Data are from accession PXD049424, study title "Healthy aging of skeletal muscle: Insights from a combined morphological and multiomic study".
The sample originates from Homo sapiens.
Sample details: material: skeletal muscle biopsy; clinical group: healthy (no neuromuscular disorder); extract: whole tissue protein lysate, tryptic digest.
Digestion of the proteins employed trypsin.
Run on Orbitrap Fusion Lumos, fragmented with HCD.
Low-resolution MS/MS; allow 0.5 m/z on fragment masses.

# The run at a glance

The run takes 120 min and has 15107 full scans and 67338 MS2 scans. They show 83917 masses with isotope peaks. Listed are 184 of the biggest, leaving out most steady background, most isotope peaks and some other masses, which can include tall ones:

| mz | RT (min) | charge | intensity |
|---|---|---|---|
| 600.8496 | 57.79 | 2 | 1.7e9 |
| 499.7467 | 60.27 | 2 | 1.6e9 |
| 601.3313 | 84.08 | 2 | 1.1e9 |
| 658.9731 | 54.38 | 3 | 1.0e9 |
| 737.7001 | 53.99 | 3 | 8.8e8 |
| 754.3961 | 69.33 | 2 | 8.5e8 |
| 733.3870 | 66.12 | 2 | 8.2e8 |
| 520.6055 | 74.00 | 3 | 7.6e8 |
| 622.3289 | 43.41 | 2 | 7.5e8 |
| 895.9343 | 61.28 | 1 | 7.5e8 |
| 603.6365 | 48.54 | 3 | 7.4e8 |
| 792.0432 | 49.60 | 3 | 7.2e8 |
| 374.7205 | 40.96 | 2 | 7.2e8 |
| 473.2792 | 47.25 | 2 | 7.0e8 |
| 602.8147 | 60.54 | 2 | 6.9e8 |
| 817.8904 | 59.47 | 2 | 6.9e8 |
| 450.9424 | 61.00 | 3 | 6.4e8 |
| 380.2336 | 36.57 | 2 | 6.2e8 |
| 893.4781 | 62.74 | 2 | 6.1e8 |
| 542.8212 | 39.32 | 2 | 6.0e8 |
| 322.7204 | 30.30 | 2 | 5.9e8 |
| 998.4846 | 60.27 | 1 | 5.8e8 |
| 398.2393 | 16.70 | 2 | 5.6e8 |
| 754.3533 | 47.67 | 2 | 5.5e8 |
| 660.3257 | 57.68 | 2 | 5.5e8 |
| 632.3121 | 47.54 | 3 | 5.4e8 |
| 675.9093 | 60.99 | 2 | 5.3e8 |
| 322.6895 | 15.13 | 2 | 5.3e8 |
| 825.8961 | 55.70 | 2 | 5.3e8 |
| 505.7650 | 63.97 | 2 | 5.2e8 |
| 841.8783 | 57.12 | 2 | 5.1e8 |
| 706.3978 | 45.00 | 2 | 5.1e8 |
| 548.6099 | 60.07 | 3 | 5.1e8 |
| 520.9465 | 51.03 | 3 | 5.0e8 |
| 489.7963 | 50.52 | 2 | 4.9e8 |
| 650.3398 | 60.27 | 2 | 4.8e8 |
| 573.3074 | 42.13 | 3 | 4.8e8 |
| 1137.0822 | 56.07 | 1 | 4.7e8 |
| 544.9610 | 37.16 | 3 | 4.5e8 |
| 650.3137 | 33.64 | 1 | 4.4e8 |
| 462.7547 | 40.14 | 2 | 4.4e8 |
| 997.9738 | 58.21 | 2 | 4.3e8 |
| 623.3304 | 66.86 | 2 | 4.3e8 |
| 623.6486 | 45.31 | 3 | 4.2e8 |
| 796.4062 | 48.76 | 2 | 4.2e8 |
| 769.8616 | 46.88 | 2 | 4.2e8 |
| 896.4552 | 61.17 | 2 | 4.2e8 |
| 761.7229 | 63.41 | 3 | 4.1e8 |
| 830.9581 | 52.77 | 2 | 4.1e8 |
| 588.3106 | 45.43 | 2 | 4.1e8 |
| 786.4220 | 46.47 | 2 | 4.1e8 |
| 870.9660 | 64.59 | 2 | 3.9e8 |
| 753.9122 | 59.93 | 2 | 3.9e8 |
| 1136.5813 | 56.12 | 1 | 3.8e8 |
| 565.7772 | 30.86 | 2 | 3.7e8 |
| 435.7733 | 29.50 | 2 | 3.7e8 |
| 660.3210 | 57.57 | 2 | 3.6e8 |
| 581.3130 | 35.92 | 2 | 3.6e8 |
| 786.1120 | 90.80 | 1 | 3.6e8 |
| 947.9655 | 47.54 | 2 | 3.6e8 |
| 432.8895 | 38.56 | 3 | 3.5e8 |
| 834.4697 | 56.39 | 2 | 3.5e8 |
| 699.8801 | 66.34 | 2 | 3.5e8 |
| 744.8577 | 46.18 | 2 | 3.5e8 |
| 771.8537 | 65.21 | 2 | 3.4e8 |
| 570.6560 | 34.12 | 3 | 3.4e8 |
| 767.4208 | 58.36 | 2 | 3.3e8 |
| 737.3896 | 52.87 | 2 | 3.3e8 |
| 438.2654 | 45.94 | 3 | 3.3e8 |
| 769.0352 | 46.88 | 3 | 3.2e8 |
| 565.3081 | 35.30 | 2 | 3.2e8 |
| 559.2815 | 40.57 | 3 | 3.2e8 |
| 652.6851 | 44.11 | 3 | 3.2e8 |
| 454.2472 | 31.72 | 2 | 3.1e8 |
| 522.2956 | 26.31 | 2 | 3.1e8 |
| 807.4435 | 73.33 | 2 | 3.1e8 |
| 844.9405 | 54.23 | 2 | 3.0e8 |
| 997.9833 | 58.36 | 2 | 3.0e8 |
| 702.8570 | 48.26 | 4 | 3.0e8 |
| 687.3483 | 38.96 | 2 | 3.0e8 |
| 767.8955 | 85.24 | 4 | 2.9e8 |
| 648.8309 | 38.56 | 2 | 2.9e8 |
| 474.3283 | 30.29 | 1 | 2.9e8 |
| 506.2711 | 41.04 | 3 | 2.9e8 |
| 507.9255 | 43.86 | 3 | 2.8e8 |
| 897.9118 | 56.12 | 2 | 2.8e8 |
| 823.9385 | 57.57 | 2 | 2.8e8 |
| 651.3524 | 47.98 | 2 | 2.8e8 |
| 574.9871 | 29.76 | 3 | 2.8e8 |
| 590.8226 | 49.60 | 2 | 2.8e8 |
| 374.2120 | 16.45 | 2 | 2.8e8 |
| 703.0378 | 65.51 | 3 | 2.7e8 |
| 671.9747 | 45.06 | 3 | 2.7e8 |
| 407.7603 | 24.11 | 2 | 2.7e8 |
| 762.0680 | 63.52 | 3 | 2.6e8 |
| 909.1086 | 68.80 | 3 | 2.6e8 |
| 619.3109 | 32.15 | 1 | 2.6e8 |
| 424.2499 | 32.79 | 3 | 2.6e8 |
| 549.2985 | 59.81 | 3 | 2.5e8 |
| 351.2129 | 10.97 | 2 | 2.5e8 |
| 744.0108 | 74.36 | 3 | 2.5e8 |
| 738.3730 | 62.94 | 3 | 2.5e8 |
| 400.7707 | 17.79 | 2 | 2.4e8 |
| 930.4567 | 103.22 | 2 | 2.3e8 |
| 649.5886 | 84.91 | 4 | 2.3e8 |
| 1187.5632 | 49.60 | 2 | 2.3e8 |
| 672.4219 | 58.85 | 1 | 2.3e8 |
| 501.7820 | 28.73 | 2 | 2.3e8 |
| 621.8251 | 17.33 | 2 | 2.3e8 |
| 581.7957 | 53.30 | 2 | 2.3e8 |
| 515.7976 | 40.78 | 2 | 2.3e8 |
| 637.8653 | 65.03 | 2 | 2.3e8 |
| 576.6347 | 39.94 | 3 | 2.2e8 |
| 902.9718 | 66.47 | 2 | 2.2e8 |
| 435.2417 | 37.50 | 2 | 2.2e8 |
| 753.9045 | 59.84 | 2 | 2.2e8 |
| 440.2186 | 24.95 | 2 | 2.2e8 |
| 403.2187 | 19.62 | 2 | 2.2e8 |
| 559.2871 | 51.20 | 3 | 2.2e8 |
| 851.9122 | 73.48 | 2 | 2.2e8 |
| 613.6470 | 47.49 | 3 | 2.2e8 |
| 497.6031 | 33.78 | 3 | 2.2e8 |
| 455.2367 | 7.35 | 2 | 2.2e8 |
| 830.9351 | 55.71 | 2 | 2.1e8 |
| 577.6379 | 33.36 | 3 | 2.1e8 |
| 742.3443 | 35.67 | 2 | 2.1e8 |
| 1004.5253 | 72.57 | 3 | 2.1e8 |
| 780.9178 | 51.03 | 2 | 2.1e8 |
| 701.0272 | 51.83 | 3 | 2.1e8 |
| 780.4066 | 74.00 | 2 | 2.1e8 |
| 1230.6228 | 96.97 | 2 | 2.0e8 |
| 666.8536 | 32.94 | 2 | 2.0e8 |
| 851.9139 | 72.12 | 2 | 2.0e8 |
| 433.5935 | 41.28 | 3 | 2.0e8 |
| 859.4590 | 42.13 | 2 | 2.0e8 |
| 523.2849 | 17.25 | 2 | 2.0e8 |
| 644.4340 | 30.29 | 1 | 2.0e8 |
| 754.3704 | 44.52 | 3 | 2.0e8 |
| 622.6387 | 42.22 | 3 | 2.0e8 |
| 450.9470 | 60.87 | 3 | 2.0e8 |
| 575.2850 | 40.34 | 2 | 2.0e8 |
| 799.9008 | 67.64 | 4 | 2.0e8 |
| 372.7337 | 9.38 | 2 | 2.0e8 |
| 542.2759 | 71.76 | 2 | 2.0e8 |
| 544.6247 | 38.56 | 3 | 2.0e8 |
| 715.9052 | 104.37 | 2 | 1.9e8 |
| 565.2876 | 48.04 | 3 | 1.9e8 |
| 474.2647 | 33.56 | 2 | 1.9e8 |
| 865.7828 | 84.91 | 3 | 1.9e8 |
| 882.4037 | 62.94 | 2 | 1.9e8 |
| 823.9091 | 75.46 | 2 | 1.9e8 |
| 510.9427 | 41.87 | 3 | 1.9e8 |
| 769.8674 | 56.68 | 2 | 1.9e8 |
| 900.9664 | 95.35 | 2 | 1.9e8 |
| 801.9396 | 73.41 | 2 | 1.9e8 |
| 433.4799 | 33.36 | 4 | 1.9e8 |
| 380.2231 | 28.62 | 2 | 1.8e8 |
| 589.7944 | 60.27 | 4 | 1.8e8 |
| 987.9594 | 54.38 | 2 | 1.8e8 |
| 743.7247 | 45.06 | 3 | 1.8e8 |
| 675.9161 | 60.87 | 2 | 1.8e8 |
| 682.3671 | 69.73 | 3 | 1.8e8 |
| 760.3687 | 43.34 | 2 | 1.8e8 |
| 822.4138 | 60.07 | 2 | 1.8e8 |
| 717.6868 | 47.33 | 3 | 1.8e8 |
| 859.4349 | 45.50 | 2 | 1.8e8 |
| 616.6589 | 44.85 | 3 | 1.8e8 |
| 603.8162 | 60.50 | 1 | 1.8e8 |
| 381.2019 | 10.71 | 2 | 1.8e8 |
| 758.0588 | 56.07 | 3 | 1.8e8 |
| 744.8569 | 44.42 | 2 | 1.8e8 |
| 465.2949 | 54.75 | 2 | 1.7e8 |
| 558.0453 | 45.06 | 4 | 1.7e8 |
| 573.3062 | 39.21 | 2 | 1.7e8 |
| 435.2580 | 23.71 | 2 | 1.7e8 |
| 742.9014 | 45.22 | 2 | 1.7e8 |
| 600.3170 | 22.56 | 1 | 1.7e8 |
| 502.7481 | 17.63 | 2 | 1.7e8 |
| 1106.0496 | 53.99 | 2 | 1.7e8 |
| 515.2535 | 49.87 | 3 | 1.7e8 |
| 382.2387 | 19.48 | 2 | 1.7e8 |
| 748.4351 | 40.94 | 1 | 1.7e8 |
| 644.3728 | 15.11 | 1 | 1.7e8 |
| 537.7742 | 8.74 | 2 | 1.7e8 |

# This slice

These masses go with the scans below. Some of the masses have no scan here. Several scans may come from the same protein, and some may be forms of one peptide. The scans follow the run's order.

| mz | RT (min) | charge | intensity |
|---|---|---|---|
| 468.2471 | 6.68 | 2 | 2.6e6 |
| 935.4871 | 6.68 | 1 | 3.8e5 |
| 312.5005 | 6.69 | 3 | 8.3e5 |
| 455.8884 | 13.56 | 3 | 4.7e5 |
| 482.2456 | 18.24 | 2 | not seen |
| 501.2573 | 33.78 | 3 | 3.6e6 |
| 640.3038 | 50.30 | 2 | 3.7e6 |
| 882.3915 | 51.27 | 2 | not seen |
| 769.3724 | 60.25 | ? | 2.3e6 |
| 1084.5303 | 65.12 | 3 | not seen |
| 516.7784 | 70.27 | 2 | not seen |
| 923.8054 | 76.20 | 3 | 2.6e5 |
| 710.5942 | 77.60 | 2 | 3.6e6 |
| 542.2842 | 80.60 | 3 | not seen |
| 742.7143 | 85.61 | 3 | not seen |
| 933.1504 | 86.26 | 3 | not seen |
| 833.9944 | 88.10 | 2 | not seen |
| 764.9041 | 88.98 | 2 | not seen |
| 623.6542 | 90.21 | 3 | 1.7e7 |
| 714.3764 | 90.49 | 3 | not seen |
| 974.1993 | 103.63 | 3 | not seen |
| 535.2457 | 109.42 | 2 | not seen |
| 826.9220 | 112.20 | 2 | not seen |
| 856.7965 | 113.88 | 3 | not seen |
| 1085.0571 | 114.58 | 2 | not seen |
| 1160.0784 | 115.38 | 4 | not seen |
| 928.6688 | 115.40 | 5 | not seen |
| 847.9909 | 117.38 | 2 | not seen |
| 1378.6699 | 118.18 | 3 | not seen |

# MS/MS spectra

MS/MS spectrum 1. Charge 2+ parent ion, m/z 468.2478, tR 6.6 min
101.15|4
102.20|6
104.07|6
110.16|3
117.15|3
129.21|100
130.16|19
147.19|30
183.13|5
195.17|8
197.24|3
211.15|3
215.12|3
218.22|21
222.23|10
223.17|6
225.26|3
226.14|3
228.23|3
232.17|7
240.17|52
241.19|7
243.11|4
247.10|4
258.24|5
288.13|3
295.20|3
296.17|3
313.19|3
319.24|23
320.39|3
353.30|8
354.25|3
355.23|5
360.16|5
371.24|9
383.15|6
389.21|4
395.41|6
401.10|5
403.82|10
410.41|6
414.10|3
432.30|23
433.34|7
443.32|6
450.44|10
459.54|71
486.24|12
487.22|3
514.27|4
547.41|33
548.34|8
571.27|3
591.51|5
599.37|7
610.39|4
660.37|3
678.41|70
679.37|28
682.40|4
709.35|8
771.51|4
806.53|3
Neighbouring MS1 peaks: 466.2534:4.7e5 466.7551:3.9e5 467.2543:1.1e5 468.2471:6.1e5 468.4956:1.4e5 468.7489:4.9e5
Peaks accounted for:
147.19 y1 +K
218.22 y2 +A
319.24 y3 +T
432.30 y4 +L
547.41 y5 +D
678.41 y6 +M
806.53 y7 +K
403.82 y7^2
258.24 b2 +EK
389.21 b3 +M
129.21 y1-H2O
660.37 y6-H2O
240.17 b2-H2O
371.24 b3-H2O
486.24 b4-H2O
599.37 b5-H2O
771.51 b7-H2O
102.20 a1
459.54 precursor-H2O^2
104.07 immonium M
433.34 y4+i
548.34 y5+i
679.37 y6+i
Call: EKMDLTAK [confident]

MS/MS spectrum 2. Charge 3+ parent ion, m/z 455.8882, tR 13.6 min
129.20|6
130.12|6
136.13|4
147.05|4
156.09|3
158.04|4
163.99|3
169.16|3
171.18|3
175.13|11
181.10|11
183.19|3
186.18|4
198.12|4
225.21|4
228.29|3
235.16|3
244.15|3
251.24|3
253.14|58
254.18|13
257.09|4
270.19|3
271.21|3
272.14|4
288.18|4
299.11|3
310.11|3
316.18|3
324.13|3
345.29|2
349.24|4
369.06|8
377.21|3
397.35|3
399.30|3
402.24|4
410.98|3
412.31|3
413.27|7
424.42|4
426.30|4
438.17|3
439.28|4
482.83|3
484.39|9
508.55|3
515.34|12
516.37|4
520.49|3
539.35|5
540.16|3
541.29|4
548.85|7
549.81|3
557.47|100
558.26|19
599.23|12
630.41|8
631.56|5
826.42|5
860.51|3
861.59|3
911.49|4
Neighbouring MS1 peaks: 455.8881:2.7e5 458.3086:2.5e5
Peaks accounted for:
175.13 y1 +R
288.18 y2 +L
402.24 y3 +N
515.34 y4 +L
630.41 y5 +D
860.51 y7 +DD
557.47 y9^2 +PR
253.14 b2 +HD
369.06 b6^2
426.30 b7^2 +D
482.83 b8^2 +L
270.19 y2-H2O
271.21 y2-NH3
225.21 a2
516.37 y4+i
Call: HDPRDDDLNLR [confident]

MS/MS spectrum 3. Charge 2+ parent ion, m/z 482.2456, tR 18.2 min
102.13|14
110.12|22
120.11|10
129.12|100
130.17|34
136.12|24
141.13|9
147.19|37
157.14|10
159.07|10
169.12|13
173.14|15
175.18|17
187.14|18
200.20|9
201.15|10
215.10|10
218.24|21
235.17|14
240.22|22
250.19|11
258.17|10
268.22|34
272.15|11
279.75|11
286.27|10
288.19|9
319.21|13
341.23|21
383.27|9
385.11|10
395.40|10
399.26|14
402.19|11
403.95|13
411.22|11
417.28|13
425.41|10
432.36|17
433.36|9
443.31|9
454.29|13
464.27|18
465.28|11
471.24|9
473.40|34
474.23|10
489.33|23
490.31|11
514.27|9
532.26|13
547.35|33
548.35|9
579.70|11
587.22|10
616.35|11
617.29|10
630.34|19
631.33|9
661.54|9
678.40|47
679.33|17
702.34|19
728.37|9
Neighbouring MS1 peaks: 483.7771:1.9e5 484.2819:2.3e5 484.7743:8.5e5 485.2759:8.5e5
Relative to scan 1, the neutral mass is about 28.00 Da heavier. Shared peaks include that scan's y1, y2, y3, y4, y5, y6 and y7^2. Moved by the same mass: scan 1's b2 to 286.27, b3 to 417.28.
Peaks accounted for:
147.19 y1 +K
218.24 y2 +A
319.21 y3 +T
432.36 y4 +L
547.35 y5 +D
678.40 y6 +M
403.95 y7^2 +K
286.27 b2 +[+27.9949]-EK
417.28 b3 +M
532.26 b4 +D
129.12 y1-H2O
200.20 y2-H2O
201.15 y2-NH3
268.22 b2-H2O
399.26 b3-H2O
514.27 b4-H2O
728.37 b6-H2O
258.17 a2
473.40 precursor-H2O^2
548.35 y5+i
679.33 y6+i
Call: [+27.9949]-EKMDLTAK [fairly confident]

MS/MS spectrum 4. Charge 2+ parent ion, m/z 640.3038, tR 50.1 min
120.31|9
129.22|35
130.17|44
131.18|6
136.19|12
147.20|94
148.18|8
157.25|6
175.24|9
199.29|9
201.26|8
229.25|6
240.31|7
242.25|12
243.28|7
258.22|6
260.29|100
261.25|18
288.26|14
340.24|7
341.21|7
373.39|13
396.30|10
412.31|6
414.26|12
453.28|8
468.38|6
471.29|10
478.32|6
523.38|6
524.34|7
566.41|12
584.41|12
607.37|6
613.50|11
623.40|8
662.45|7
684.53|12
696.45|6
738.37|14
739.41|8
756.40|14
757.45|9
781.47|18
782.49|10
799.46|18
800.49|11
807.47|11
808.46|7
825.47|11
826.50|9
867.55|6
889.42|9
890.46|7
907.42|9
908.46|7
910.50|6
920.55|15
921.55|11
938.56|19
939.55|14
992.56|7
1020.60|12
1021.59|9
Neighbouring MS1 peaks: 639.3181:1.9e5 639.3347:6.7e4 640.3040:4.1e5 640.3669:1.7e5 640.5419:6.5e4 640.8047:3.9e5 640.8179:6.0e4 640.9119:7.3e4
Peaks accounted for:
147.20 y1 +K
260.29 y2 +I
373.39 y3 +I
524.34 y4 +C[+47.9847]
696.45 y6 +GD
414.26 b3 +EFH
471.29 b4 +G
584.41 b5 +L
756.40 b7 +GD
907.42 b8 +C[+47.9847]
1020.60 b9 +I
129.22 y1-H2O
130.17 y1-NH3
242.25 y2-H2O
453.28 b4-H2O
566.41 b5-H2O
623.40 b6-H2O
738.37 b7-H2O
889.42 b8-H2O
992.56 a9
396.30 b3-H2O or y7-H2O^2
120.31 immonium F
739.41 b7-H2O+i
757.45 b7+i
1021.59 b9+i
Call: EFHGLGDC[+47.9847]IIK [fairly confident]

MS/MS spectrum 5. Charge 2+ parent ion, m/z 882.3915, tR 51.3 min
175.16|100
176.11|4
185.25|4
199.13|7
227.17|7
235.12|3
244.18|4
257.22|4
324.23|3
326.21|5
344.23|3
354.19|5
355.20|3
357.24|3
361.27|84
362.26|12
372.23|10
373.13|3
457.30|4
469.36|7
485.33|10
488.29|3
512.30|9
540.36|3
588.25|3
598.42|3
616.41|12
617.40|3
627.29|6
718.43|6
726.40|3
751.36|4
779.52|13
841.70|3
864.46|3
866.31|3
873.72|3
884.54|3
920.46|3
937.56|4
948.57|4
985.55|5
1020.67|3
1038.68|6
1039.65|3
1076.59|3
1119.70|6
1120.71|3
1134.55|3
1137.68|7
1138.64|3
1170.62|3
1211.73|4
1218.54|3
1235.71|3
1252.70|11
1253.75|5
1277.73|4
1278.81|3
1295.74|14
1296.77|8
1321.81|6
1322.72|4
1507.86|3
Peaks accounted for:
175.16 y1 +R
361.27 y2 +W
512.30 y3 +C[+47.9847]
627.29 y4 +D
726.40 y5 +V
884.54 y7 +GT
985.55 y8 +T
1507.86 y12
257.22 b3 +KGA
372.23 b4 +D
485.33 b5 +I
616.41 b6 +M
779.52 b7 +Y
937.56 b9 +TG
1038.68 b10 +T
1137.68 b11 +V
1252.70 b12 +D
354.19 b4-H2O
598.42 b6-H2O
920.46 b9-NH3
1020.67 b10-H2O
1119.70 b11-H2O
1235.71 b12-NH3
457.30 a5
362.26 y2+i
373.13 b4+i
617.40 b6+i
1039.65 b10+i
1138.64 b11+i
1253.75 b12+i
Call: KGADIMYTGTVDC[+47.9847]WR [fairly confident]

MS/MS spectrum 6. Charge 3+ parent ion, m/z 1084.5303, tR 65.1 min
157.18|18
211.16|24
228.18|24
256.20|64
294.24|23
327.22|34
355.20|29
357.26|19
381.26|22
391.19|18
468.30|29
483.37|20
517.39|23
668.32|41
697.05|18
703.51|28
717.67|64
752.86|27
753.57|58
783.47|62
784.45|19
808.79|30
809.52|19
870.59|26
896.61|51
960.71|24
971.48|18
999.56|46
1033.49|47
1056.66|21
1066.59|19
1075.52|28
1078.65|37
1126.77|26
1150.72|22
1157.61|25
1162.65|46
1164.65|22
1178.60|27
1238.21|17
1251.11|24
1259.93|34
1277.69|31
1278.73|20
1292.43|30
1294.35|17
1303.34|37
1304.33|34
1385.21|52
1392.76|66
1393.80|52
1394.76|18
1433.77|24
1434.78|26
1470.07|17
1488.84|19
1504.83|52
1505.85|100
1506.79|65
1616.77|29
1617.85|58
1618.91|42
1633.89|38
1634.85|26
Peaks accounted for:
294.24 y2 +FK
381.26 y3 +S
468.30 y4 +S
668.32 y6 +SL
783.47 y7 +D
896.61 y8 +I
1278.73 y11 +D[-18.0106]ER
1506.79 y13 +LD
1259.93 y22^2
1385.21 y24^2 +YS
157.18 b2 +VG
256.20 b3 +V
355.20 b4 +V
483.37 b5 +Q
870.59 b8 +YSH
999.56 b9 +E
1056.66 b10 +G
1157.61 b11 +T
1433.77 b13 +FE
717.67 b13^2
1504.83 b14 +A
752.86 b14^2
1617.85 b15 +I
1178.60 b21^2
1392.76 b25^2
1164.65 y10-NH3
1488.84 y13-H2O
228.18 a3
1078.65 precursor-H2O^3
784.45 y7+i
1434.78 b13+i
1618.91 b15+i
Call: VGVVQYSHEGTFEAIQLDD[-18.0106]ERIDSLSSFK [tentative] / VGVVQYSHEGTFEAIQLD[-18.0106]DERIDSLSSFK [doubtful] / VGVVQYSHEGTFEAIQLDDE[-18.0106]RIDSLSSFK [doubtful] / VGVVQYSHEGTFEAIQLDDERID[-18.0106]SLSSFK [doubtful]

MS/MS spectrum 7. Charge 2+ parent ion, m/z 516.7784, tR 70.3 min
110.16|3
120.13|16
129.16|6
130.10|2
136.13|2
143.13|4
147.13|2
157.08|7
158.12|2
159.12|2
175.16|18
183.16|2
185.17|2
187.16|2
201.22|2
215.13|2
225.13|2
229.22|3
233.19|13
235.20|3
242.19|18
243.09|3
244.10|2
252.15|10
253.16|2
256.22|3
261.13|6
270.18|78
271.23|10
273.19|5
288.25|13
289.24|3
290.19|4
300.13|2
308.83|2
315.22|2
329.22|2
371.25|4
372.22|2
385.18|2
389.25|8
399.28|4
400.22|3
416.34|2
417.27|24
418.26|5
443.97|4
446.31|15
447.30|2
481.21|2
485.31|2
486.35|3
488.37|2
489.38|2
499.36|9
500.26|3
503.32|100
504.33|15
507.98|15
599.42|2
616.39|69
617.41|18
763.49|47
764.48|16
Peaks accounted for:
175.16 y1 +R
290.19 y2 +D
446.31 y4 +GV
503.32 y5 +G
616.39 y6 +L
763.49 y7 +F
157.08 b1 +[+27.9949]-Q
270.18 b2 +L
417.27 b3 +F
273.19 y2-NH3
371.25 y3-H2O
485.31 y5-H2O
486.35 y5-NH3
252.15 b2-H2O
399.28 b3-H2O
129.16 a1
242.19 a2
507.98 precursor-H2O^2
120.13 immonium F
418.26 b3+i
447.30 y4+i
504.33 y5+i
617.41 y6+i
764.48 y7+i
Call: [+27.9949]-QLFLGGVDR [fairly confident]

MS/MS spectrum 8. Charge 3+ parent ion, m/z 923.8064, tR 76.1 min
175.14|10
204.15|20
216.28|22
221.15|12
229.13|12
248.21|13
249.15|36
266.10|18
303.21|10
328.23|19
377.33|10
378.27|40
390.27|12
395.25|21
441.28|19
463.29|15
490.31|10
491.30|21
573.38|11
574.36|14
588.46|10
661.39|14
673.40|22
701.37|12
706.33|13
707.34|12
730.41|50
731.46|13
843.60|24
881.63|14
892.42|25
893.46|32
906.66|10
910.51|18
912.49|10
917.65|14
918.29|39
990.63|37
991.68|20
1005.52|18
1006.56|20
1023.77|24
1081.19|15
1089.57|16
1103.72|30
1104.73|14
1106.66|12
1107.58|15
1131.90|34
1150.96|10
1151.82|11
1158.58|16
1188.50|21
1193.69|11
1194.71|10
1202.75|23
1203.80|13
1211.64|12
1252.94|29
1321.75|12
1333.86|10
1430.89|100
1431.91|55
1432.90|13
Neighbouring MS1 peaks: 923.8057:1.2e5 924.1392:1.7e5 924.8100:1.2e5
Peaks accounted for:
204.15 y2 +GK
303.21 y3 +V
390.27 y4 +S
673.40 y6 +PW
730.41 y7 +G
843.60 y8 +L
990.63 y9 +F
1103.72 y10 +L
1202.75 y11 +V
1333.86 y12 +M
1430.89 y13 +P
1023.77 y19^2
1081.19 y20^2 +D
1131.90 y21^2 +T
1188.50 y22^2 +I
1252.94 y23^2 +E
266.10 b2 +QH
395.25 b3 +E
910.51 b8
1211.64 b11 +ITS
248.21 b2-H2O
249.15 b2-NH3
377.33 b3-H2O
378.27 b3-NH3
490.31 b4-H2O
491.30 b4-NH3
706.33 b6-H2O
892.42 b8-H2O
893.46 b8-NH3
1005.52 b9-H2O
1006.56 b9-NH3
1106.66 b10-H2O
1107.58 b10-NH3
1193.69 b11-H2O
661.39 b12-H2O^2
918.29 precursor-H2O^3
731.46 y7+i
991.68 y9+i
1104.73 y10+i
1203.80 y11+i
1431.91 y13+i
Call: QHEITDGEITSKPMVLFLGPWSVGK [fairly confident]

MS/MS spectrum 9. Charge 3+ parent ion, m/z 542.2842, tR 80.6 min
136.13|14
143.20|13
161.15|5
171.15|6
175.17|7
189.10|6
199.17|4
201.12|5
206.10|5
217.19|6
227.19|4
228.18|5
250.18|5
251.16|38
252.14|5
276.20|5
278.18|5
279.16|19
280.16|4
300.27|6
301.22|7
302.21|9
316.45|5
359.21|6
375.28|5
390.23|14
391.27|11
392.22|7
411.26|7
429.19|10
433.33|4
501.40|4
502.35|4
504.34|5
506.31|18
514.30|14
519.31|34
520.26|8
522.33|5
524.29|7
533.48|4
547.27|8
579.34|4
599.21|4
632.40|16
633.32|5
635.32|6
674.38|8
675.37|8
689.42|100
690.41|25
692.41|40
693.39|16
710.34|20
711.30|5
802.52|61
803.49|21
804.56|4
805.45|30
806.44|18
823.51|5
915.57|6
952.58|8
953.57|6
Peaks accounted for:
175.17 y1 +R
276.20 y2 +T
390.23 y3 +N
519.31 y4 +E
632.40 y5 +L
689.42 y6 +G
802.52 y7 +L
915.57 y8 +L
189.10 b2 +ST
433.33 b4 +MI
547.27 b5 +N
710.34 b6 +Y
823.51 b7 +L
171.15 b2-H2O
302.21 b3-H2O
692.41 b6-H2O
805.45 b7-H2O
161.15 a2
136.13 immonium Y
520.26 y4+i
633.32 y5+i
690.41 y6+i
711.30 b6+i
803.49 y7+i
806.44 b7-H2O+i
Call: STMINYLLGLENTR [confident]

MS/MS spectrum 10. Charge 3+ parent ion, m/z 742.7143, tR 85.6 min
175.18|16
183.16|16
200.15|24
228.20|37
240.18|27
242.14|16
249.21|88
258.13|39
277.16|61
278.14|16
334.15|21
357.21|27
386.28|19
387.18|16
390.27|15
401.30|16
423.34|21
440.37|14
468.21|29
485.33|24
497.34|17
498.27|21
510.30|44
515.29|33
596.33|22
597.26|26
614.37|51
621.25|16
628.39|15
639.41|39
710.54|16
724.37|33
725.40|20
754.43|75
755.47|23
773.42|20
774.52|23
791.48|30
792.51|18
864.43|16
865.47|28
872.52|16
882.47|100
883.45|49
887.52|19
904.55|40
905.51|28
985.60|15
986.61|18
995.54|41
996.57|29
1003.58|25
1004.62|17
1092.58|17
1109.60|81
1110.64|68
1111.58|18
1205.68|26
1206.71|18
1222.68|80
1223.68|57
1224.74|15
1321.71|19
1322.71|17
Peaks accounted for:
175.18 y1 +R
423.34 y3 +FT
510.30 y4 +S
639.41 y5 +E
754.43 y6 +D
882.47 y7 +Q
995.54 y8 +L
498.27 y8^2
277.16 b2 +IY
390.27 b3 +L
791.48 b7
904.55 b8 +L
1003.58 b9 +V
864.43 y7-H2O
865.47 y7-NH3
1092.58 y9-H2O
1205.68 y10-H2O
773.42 b7-H2O
774.52 b7-NH3
887.52 b8-NH3
985.60 b9-H2O
986.61 b9-NH3
249.21 a2
755.47 y6+i
792.51 b7+i
883.45 y7+i
905.51 b8+i
996.57 y8+i
1004.62 b9+i
1206.71 y10-H2O+i
Call: IYLTADNLVLN[+0.9840]LQDESFTR [leaning] / IYLTADN[+0.9840]LVLNLQDESFTR [doubtful] / IYLTADNLVLNLQDESFTR as its M+1 isotope [doubtful]

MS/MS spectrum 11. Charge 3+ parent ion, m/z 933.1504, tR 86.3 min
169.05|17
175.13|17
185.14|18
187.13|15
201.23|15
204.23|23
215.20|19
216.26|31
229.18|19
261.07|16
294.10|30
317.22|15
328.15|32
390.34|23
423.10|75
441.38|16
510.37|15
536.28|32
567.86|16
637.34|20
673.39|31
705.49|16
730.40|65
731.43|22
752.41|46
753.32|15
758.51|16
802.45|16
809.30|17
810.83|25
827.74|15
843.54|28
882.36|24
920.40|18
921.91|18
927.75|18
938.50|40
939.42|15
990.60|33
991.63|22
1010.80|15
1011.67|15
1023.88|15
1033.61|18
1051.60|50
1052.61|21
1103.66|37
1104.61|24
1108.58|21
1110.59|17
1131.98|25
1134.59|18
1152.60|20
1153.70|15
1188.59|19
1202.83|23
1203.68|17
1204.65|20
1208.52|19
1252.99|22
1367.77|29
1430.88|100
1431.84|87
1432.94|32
Against scan 8, the neutral mass is about 28.03 Da heavier. Recurring here: scan 8's y9, y10, y11, y13, y19^2, y21^2, y22^2 and y23^2. Moved by the same mass: scan 8's b2 to 294.10, b3 to 423.10, b8 to 938.50.
Peaks accounted for:
204.23 y2 +GK
390.34 y4 +SV
673.39 y6 +PW
730.40 y7 +G
843.54 y8 +L
990.60 y9 +F
1103.66 y10 +L
1202.83 y11 +V
1430.88 y13 +PM
1023.88 y19^2
1131.98 y21^2 +TD
1188.59 y22^2 +I
1252.99 y23^2 +E
294.10 b2 +[+27.9949]-QH
423.10 b3 +E
536.28 b4 +I
637.34 b5 +T
752.41 b6 +D
809.30 b7 +G
938.50 b8 +E
1051.60 b9 +I
1152.60 b10 +T
1367.77 b12 +SK
1204.65 b21^2
187.13 y2-NH3
920.40 b8-H2O
1033.61 b9-H2O
1134.59 b10-H2O
731.43 y7+i
753.32 b6+i
939.42 b8+i
991.63 y9+i
1052.61 b9+i
1104.61 y10+i
1153.70 b10+i
1203.68 y11+i
1431.84 y13+i
Call: [+27.9949]-QHEITDGEITSKPMVLFLGPWSVGK [fairly confident]

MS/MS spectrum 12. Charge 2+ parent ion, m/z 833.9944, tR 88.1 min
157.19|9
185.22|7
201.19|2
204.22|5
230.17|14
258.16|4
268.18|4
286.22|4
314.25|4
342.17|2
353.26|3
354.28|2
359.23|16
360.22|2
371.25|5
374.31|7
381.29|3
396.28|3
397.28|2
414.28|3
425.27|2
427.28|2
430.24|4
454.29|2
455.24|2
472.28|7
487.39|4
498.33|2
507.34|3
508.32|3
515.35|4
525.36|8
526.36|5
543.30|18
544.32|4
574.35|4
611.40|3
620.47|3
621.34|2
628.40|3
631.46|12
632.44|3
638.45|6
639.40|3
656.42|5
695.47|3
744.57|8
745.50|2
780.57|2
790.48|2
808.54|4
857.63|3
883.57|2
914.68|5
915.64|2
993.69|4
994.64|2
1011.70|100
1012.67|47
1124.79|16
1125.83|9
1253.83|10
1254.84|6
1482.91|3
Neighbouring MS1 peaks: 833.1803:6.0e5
Peaks accounted for:
204.22 y2 +GK
374.31 y4 +GL
487.39 y5 +L
574.35 y6 +S
631.46 y7 +G
744.57 y8 +L
857.63 y9 +L
914.68 y10 +G
1011.70 y11 +P
1124.79 y12 +L
1253.83 y13 +E
1482.91 y15 +TQ
185.22 b2 +AI
286.22 b3 +T
414.28 b4 +Q
543.30 b5 +E
656.42 b6 +L
993.69 y11-H2O
268.18 b3-H2O
396.28 b4-H2O
525.36 b5-H2O
638.45 b6-H2O
157.19 a2
258.16 a3
515.35 a5
628.40 a6
544.32 b5+i
632.44 y7+i
745.50 y8+i
915.64 y10+i
1012.67 y11+i
1125.83 y12+i
1254.84 y13+i
Call: AITQELPGLLGSLGLGK [confident]

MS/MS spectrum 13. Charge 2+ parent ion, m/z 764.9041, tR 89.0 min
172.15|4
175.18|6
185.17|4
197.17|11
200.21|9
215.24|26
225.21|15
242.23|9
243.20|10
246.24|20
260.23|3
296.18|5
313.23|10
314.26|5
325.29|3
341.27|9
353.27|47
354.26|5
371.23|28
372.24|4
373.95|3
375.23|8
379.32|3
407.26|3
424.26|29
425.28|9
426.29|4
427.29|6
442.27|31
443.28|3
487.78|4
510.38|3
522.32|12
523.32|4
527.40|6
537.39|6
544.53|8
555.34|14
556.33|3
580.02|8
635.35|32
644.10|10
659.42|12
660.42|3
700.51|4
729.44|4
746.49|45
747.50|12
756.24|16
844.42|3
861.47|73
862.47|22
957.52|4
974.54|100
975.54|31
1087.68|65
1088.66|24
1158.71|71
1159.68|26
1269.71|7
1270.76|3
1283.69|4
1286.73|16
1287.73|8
Peaks accounted for:
246.24 y2 +VK
375.23 y3 +E
746.49 y8
373.95 y8^2
974.54 y10 +MP
487.78 y10^2
1087.68 y11 +L
544.53 y11^2
242.23 b2 +KI
313.23 b3 +A
442.27 b4 +E
555.34 b5 +L
1283.69 b13
729.44 y8-NH3
957.52 y10-NH3
1269.71 y13-H2O
635.35 y13-H2O^2
225.21 b2-NH3
296.18 b3-NH3
424.26 b4-H2O
537.39 b5-H2O
527.40 a5
756.24 precursor-H2O^2
443.28 b4+i
556.33 b5+i
747.50 y8+i
975.54 y10+i
1088.66 y11+i
1270.76 y13-H2O+i
Call: KIAELMPGAS[+27.9949]GAEVK [leaning] / KIAELPMGAS[+27.9949]GAEVK [doubtful]

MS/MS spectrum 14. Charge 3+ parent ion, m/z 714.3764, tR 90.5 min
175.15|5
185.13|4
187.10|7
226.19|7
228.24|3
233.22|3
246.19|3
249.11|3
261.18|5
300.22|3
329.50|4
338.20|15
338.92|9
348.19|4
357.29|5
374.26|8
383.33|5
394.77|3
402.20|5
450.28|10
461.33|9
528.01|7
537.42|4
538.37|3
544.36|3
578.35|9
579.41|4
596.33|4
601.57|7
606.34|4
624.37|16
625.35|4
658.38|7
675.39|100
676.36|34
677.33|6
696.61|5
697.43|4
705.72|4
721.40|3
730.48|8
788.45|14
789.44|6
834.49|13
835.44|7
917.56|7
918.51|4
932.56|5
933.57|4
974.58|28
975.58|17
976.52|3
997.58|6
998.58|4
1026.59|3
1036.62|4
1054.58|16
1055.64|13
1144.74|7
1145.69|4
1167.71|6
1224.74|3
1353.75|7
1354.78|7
Peaks accounted for:
175.15 y1 +R
246.19 y2 +A
450.28 y4 +GF
578.35 y5 +Q
675.39 y6 +P
338.20 y6^2
788.45 y7 +L
394.77 y7^2
917.56 y8 +E
974.58 y9 +G
544.36 y10^2 +L
1144.74 y11 +G
185.13 b2 +SP
348.19 b3 +Y
461.33 b4 +L
624.37 b5 +Y
721.40 b6 +P
834.49 b7 +L
997.58 b8 +Y
1054.58 b9 +G
528.01 b9^2
1167.71 b10 +L
1224.74 b11 +G
1353.75 b12 +E
228.24 y2-H2O
658.38 y6-NH3
606.34 b5-H2O
596.33 a5
579.41 y5+i
625.35 b5+i
676.36 y6+i
789.44 y7+i
835.44 b7+i
918.51 y8+i
975.58 y9+i
998.58 b8+i
1055.64 b9+i
1145.69 y11+i
1354.78 b12+i
Call: SPYLYPLYGLGELPQGFAR [confident]

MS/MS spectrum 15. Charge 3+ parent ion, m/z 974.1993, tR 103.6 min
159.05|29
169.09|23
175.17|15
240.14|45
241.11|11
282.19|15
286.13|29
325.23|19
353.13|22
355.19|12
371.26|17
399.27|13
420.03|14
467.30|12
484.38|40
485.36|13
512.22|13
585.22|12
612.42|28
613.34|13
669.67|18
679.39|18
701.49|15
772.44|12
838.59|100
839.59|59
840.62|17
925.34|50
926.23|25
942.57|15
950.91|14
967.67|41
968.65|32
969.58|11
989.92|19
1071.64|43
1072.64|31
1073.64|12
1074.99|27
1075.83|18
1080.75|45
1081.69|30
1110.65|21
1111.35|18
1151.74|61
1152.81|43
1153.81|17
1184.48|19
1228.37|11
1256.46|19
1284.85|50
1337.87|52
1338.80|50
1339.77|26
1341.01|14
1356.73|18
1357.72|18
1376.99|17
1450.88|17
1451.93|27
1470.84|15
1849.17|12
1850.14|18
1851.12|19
Peaks accounted for: none
Call: unknown

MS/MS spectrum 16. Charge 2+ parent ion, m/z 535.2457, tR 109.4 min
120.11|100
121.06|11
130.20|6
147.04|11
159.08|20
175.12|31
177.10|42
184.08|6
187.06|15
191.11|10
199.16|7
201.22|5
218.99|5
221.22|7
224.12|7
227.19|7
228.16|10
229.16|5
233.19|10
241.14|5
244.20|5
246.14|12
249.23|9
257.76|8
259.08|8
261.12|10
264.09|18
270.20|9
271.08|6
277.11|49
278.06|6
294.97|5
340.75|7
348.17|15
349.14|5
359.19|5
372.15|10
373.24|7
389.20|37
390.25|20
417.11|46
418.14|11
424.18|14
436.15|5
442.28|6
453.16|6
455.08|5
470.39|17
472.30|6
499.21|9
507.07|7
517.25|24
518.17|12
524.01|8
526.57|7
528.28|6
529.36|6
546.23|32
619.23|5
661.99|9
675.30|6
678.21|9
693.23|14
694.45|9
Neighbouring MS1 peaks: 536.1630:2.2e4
Peaks accounted for:
177.10 y2 +SA
264.09 y3 +S
546.23 b5
693.23 b6 +F
159.08 y2-H2O
246.14 y3-H2O
359.19 y4-H2O
199.16 b2-H2O
270.20 b3-H2O
417.11 b4-H2O
528.28 b5-H2O
675.30 b6-H2O
120.11 immonium F
418.14 b4-H2O+i
Call: ESAFE[-18.0106]FLSSA [leaning] / ES[-18.0106]AFEFLSSA [doubtful] / E[-18.0106]SAFEFLSSA [doubtful]

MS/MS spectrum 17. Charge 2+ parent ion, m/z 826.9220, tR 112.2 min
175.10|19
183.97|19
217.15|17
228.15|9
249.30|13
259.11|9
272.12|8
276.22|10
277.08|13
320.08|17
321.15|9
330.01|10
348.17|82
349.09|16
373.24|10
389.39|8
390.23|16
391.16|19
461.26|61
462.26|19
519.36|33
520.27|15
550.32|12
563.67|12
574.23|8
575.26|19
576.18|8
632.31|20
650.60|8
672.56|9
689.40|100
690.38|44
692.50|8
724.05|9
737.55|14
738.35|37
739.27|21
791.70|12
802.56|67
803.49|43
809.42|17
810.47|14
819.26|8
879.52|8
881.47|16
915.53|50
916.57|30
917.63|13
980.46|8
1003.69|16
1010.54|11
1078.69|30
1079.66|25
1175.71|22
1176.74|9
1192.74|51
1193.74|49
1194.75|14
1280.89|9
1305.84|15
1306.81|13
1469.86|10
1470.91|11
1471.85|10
Relative to scan 9, the neutral mass is about 28.00 Da heavier. Shared peaks include that scan's y1, y2, y3, y4, y5, y6, y7 and y8. Shifted by that mass: that scan's b2 to 217.15, b4 to 461.26, b5 to 575.26, b6 to 738.35.
Peaks accounted for:
175.10 y1 +R
276.22 y2 +T
390.23 y3 +N
519.36 y4 +E
632.31 y5 +L
689.40 y6 +G
802.56 y7 +L
915.53 y8 +L
1078.69 y9 +Y
1192.74 y10 +N
1305.84 y11 +I
217.15 b2 +[+27.9949]-ST
348.17 b3 +M
461.26 b4 +I
575.26 b5 +N
738.35 b6 +Y
373.24 y3-NH3
320.08 a3
462.26 b4+i
520.27 y4+i
576.18 b5+i
690.38 y6+i
739.27 b6+i
803.49 y7+i
916.57 y8+i
1079.66 y9+i
1306.81 y11+i
Call: [+27.9949]-STMINYLLGLENTR [fairly confident]

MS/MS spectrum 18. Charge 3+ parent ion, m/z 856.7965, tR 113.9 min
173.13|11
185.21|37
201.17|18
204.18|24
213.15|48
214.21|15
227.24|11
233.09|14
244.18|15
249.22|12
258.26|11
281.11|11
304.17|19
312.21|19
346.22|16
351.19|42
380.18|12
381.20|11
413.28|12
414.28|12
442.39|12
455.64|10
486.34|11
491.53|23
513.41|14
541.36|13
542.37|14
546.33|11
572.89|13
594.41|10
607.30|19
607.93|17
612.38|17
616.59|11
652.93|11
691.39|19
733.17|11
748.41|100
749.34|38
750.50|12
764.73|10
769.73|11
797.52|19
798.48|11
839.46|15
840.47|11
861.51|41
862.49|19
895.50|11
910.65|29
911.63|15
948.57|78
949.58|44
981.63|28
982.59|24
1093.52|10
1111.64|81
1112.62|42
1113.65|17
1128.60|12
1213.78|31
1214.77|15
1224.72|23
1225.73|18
Peaks accounted for:
204.18 y2 +GK
351.19 y3 +F
594.41 y6 +GSV
691.39 y7 +N[-17.0265]
346.22 y7^2
748.41 y8 +G
861.51 y9 +I
948.57 y10 +S
1111.64 y11 +Y
1224.72 y12 +L
213.15 b2 +VL
312.21 b3 +V
413.28 b4 +T
541.36 b6 +GA
612.38 b7 +A
797.52 b9 +GQ
910.65 b10 +I
981.63 b11 +A
616.59 b13^2 +YS
185.21 a2
442.39 a5
513.41 a6
749.34 y8+i
798.48 b9+i
862.49 y9+i
911.63 b10+i
949.58 y10+i
1112.62 y11+i
1225.73 y12+i
Call: VLVTGAAGQIAYSLLYSIGN[-17.0265]GSVFGK [leaning]

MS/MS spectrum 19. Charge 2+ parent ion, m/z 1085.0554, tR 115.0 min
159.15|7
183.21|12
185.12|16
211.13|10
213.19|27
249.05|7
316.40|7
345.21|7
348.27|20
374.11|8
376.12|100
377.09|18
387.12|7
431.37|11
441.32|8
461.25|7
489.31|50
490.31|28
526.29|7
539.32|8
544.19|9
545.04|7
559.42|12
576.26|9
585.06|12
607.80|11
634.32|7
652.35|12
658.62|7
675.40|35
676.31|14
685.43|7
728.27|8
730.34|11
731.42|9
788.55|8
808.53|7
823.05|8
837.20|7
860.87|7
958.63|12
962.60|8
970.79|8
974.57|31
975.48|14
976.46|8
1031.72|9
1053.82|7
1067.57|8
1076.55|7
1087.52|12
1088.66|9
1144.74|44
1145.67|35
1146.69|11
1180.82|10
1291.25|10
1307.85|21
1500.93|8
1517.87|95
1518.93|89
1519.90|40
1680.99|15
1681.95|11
Relative to scan 14, the neutral mass is about 27.99 Da heavier. The peaks in common include that scan's y6, y7, y9 and y11. Moved by the same mass: scan 14's b2 to 213.19, b3 to 376.12, b4 to 489.31, b5 to 652.35.
Peaks accounted for:
675.40 y6
788.55 y7 +L
974.57 y9 +GE
1087.52 y10 +L
1144.74 y11 +G
1307.85 y12 +Y
1517.87 y14 +PL
1680.99 y15 +Y
213.19 b2 +[+27.9949]-SP
376.12 b3 +Y
489.31 b4 +L
652.35 b5 +Y
1500.93 y14-NH3
634.32 b5-H2O
185.12 a2
348.27 a3
461.25 a4
377.09 b3+i
676.31 y6+i
975.48 y9+i
1088.66 y10+i
1145.67 y11+i
1518.93 y14+i
1681.95 y15+i
Call: [+27.9949]-SPYLYPLYGLGELPQGFAR [fairly confident]

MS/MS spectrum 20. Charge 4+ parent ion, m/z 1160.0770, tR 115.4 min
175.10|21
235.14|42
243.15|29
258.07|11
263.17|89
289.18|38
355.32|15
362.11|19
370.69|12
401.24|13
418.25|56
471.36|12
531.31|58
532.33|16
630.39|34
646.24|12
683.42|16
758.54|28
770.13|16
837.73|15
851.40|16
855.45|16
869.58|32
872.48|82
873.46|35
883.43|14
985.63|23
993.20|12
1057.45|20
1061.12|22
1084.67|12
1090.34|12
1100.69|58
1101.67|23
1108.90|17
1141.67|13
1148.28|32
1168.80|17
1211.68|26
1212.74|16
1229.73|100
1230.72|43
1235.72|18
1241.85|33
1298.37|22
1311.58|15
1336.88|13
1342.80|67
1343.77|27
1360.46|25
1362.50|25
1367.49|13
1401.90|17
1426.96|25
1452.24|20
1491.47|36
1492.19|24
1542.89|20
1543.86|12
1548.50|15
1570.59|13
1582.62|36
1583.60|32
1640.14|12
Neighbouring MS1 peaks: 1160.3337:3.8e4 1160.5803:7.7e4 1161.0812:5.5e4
Peaks accounted for:
175.10 y1 +R
289.18 y2 +N
418.25 y3 +E
531.31 y4 +I
630.39 y5 +V
758.54 y6 +Q
872.48 y7 +N
985.63 y8 +L
1100.69 y9 +D
1229.73 y10 +E
1342.80 y11 +L
1542.89 y13 +SL
1336.88 y22^2
263.17 b2 +VY
362.11 b3 +V
683.42 b6 +SSF
869.58 b7 +W
1241.85 b20^2
1298.37 b21^2 +L
1362.50 b22^2 +Q
1426.96 b23^2 +E
1491.47 b24^2 +E
401.24 y3-NH3
855.45 y7-NH3
1211.68 y10-H2O
851.40 b7-H2O
235.14 a2
532.33 y4+i
873.46 y7+i
1101.67 y9+i
1212.74 y10-H2O+i
1230.72 y10+i
1343.77 y11+i
1543.86 y13+i
Call: VYVSSFWPQEYKPDTHQELFLQEEISLLEDLNQVIENR as its M+1 isotope [tentative] / VYVSSFWPQEYKPDTHQ[+0.9840]ELFLQEEISLLEDLNQVIENR [doubtful] / VYVSSFWPQ[+0.9840]EYKPDTHQELFLQEEISLLEDLNQVIENR [doubtful] / VYVSSFWPQEYKPDTHQELFLQ[+0.9840]EEISLLEDLNQVIENR [doubtful]

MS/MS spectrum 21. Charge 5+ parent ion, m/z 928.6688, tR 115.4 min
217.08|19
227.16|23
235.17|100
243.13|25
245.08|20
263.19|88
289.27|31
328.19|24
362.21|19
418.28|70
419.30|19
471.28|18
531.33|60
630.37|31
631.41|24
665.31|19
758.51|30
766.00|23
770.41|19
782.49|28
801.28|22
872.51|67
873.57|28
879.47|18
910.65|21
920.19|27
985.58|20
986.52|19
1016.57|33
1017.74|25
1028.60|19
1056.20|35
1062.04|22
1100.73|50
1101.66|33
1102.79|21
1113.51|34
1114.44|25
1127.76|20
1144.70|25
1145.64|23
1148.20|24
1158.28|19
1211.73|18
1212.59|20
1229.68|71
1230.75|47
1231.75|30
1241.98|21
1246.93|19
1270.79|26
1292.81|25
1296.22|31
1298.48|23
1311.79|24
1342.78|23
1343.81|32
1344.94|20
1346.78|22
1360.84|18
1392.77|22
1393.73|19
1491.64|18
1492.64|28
Peaks accounted for:
289.27 y2 +NR
418.28 y3 +E
531.33 y4 +I
630.37 y5 +V
758.51 y6 +Q
872.51 y7 +N
985.58 y8 +L
1100.73 y9 +D
1229.68 y10 +E
1342.78 y11 +L
263.19 b2 +VY
362.21 b3 +V
1241.98 b20^2
1298.48 b21^2 +L
1491.64 b24^2 +QEE
1211.73 y10-H2O
665.31 b6-H2O
235.17 a2
419.30 y3+i
873.57 y7+i
1101.66 y9+i
1230.75 y10+i
Call: VYVSSFWPQEYKPDTHQELFLQEEISLLEDLNQVIENR as its M+3 isotope [leaning] / VYVSSFWPQEYKPDTHQ[+0.9840]ELFLQEEISLLEDLNQVIENR as its M+2 isotope [doubtful] / VYVSSFWPQ[+0.9840]EYKPDTHQELFLQEEISLLEDLNQVIENR as its M+2 isotope [doubtful]

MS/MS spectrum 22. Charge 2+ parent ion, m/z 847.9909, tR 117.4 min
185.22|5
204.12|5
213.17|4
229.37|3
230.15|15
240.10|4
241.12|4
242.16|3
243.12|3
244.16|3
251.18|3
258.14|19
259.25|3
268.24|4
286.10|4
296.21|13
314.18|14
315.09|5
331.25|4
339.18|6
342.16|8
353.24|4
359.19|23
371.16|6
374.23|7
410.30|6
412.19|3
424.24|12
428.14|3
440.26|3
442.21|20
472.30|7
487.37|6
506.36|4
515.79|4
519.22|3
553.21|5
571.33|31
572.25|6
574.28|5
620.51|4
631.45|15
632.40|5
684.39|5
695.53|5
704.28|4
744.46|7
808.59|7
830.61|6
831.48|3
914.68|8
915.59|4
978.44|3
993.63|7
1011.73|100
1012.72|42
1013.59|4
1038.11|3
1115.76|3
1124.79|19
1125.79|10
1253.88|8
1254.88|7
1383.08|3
Compared with scan 12, this peptide measures about 27.99 Da heavier. Shared peaks include that scan's y5, y6, y7, y8, y10, y11, y12 and y13. Moved by the same mass: that scan's b2 to 213.17, b3 to 314.18, b4 to 442.21, b5 to 571.33, b6 to 684.39.
Peaks accounted for:
204.12 y2 +GK
374.23 y4 +GL
487.37 y5 +L
574.28 y6 +S
631.45 y7 +G
744.46 y8 +L
914.68 y10 +GL
1011.73 y11 +P
506.36 y11^2
1124.79 y12 +L
1253.88 y13 +E
213.17 b2 +[+27.9949]-AI
314.18 b3 +T
442.21 b4 +Q
571.33 b5 +E
684.39 b6 +L
993.63 y11-H2O
296.21 b3-H2O
424.24 b4-H2O
553.21 b5-H2O
185.22 a2
286.10 a3
572.25 b5+i
632.40 y7+i
915.59 y10+i
1012.72 y11+i
1125.79 y12+i
1254.88 y13+i
Call: [+27.9949]-AITQELPGLLGSLGLGK [fairly confident]

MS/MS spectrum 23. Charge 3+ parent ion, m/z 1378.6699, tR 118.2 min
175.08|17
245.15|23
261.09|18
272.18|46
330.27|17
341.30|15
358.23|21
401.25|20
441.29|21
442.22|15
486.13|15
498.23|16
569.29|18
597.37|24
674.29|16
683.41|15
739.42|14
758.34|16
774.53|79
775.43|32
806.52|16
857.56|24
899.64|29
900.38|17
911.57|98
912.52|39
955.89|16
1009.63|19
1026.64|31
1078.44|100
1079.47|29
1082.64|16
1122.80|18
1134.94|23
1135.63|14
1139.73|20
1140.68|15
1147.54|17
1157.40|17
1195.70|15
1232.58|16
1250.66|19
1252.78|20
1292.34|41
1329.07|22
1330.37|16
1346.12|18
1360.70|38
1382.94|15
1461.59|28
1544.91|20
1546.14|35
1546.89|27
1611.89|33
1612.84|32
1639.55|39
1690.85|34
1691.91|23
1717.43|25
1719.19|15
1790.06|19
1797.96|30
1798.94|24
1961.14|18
Peaks accounted for:
175.08 y1 +R
272.18 y2 +P
774.53 y6
911.57 y7 +H
1026.64 y8 +D
1139.73 y9 +I
1252.78 y10 +L
1611.89 y14
1797.96 y15 +W
899.64 y15^2
1078.44 y18^2 +PFI
1134.94 y19^2 +L
1346.12 y22^2 +FQ[+0.9840]F
1461.59 y24^2 +DD
1639.55 y27^2 +WGL
1717.43 y29^2 +GV
1292.34 y34^3
261.09 b2 +ME
358.23 b3 +P
758.34 b8
857.56 b9 +V
1009.63 y8-NH3
683.41 b7-H2O
1082.64 b11-H2O
1195.70 b12-H2O
330.27 a3
401.25 y3 or a4
1546.14 y26^2 or b28-H2O^2
775.43 y6+i
912.52 y7+i
1140.68 y9+i
1612.84 y14+i
1798.94 y15+i
Call: MEPAGSQGVWGLDDFQ[+0.9840]FLPFIWGSSQLIDHPYLEPR [tentative] / MEPAGSQGVWGLDDFQFLPFIWGSSQ[+0.9840]LIDHPYLEPR [doubtful] / MEPAGSQGVWGLDDFQFLPFIWGSSQLIDHPYLEPR as its M+1 isotope [doubtful]

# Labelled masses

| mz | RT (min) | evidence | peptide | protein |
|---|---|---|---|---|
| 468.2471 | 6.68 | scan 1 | EKMDLTAK | MDH1 |
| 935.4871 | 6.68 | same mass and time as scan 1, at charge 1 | EKMDLTAK | MDH1 |
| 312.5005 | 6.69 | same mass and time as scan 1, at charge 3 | EKMDLTAK | MDH1 |
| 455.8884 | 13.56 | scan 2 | HDPRDDDLNLR | COL6A2 |
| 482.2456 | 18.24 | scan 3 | [+27.9949]-EKMDLTAK | MDH1 |
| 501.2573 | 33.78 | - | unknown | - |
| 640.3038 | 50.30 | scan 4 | EFHGLGDC[+47.9847]IIK | SLC25A4 |
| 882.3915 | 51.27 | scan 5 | KGADIMYTGTVDC[+47.9847]WR | SLC25A4 (or a close relative) |
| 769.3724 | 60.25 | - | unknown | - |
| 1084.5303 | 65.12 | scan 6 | VGVVQYSHEGTFEAIQLDD[-18.0106]ERIDSLSSFK (site uncertain) | COL6A2 |
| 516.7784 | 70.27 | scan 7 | [+27.9949]-QLFLGGVDR | SLC25A4 |
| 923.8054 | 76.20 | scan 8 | QHEITDGEITSKPMVLFLGPWSVGK | SRL |
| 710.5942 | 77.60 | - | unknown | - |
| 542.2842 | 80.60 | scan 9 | STMINYLLGLENTR | SRL |
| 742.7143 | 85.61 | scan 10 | IYLTADNLVLN[+0.9840]LQDESFTR (modification uncertain) | PHB2 |
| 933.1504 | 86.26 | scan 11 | [+27.9949]-QHEITDGEITSKPMVLFLGPWSVGK | SRL |
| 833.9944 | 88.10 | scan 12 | AITQELPGLLGSLGLGK | SRL |
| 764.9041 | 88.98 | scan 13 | KIAELMPGAS[+27.9949]GAEVK (uncertain) | PSMC5, if the peptide is right |
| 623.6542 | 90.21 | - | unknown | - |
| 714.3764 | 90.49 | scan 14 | SPYLYPLYGLGELPQGFAR | GDI2 (or a close relative) |
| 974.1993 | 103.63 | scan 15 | unknown | - |
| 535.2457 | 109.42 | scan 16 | ESAFE[-18.0106]FLSSA (site uncertain) | MDH1 |
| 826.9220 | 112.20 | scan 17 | [+27.9949]-STMINYLLGLENTR | SRL |
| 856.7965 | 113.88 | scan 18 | VLVTGAAGQIAYSLLYSIGN[-17.0265]GSVFGK (uncertain) | MDH1, if the peptide is right |
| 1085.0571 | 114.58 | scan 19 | [+27.9949]-SPYLYPLYGLGELPQGFAR | GDI2 (or a close relative) |
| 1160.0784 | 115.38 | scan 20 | VYVSSFWPQEYKPDTHQELFLQEEISLLEDLNQVIENR as its M+1 isotope (modification uncertain) | SRL |
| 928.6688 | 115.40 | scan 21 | VYVSSFWPQEYKPDTHQELFLQEEISLLEDLNQVIENR as its M+3 isotope (uncertain) | SRL |
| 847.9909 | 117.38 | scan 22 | [+27.9949]-AITQELPGLLGSLGLGK | SRL |
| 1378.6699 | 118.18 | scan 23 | MEPAGSQGVWGLDDFQ[+0.9840]FLPFIWGSSQLIDHPYLEPR (only a guess) | PTPA, if the peptide is right |

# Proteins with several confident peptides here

- Scans 1, 3 and 16: 2 peptides of Malate dehydrogenase, cytoplasmic (MDH1, P40925). These scans cover residues 311-318 and 325-334 of its 334 residues. Scan 18 may belong here too.
- Scans 2 and 6: 2 peptides of Collagen alpha-2(VI) chain (COL6A2, P12110). These scans cover residues 660-688 and 735-745 of its 1019 residues.
- Scans 4, 5 and 7: 3 peptides of ADP/ATP translocase 1 (SLC25A4, P12235). These scans cover residues 97-105, 153-163 and 245-259 of its 298 residues. 1 of the peptides could also come from a close relative.
- Scans 8, 9, 11, 12, 17, 20, 21 and 22: 4 peptides of Sarcalumenin (SRL, Q86TD4). These scans cover residues 82-120, 288-325 and 434-450 of its 473 residues.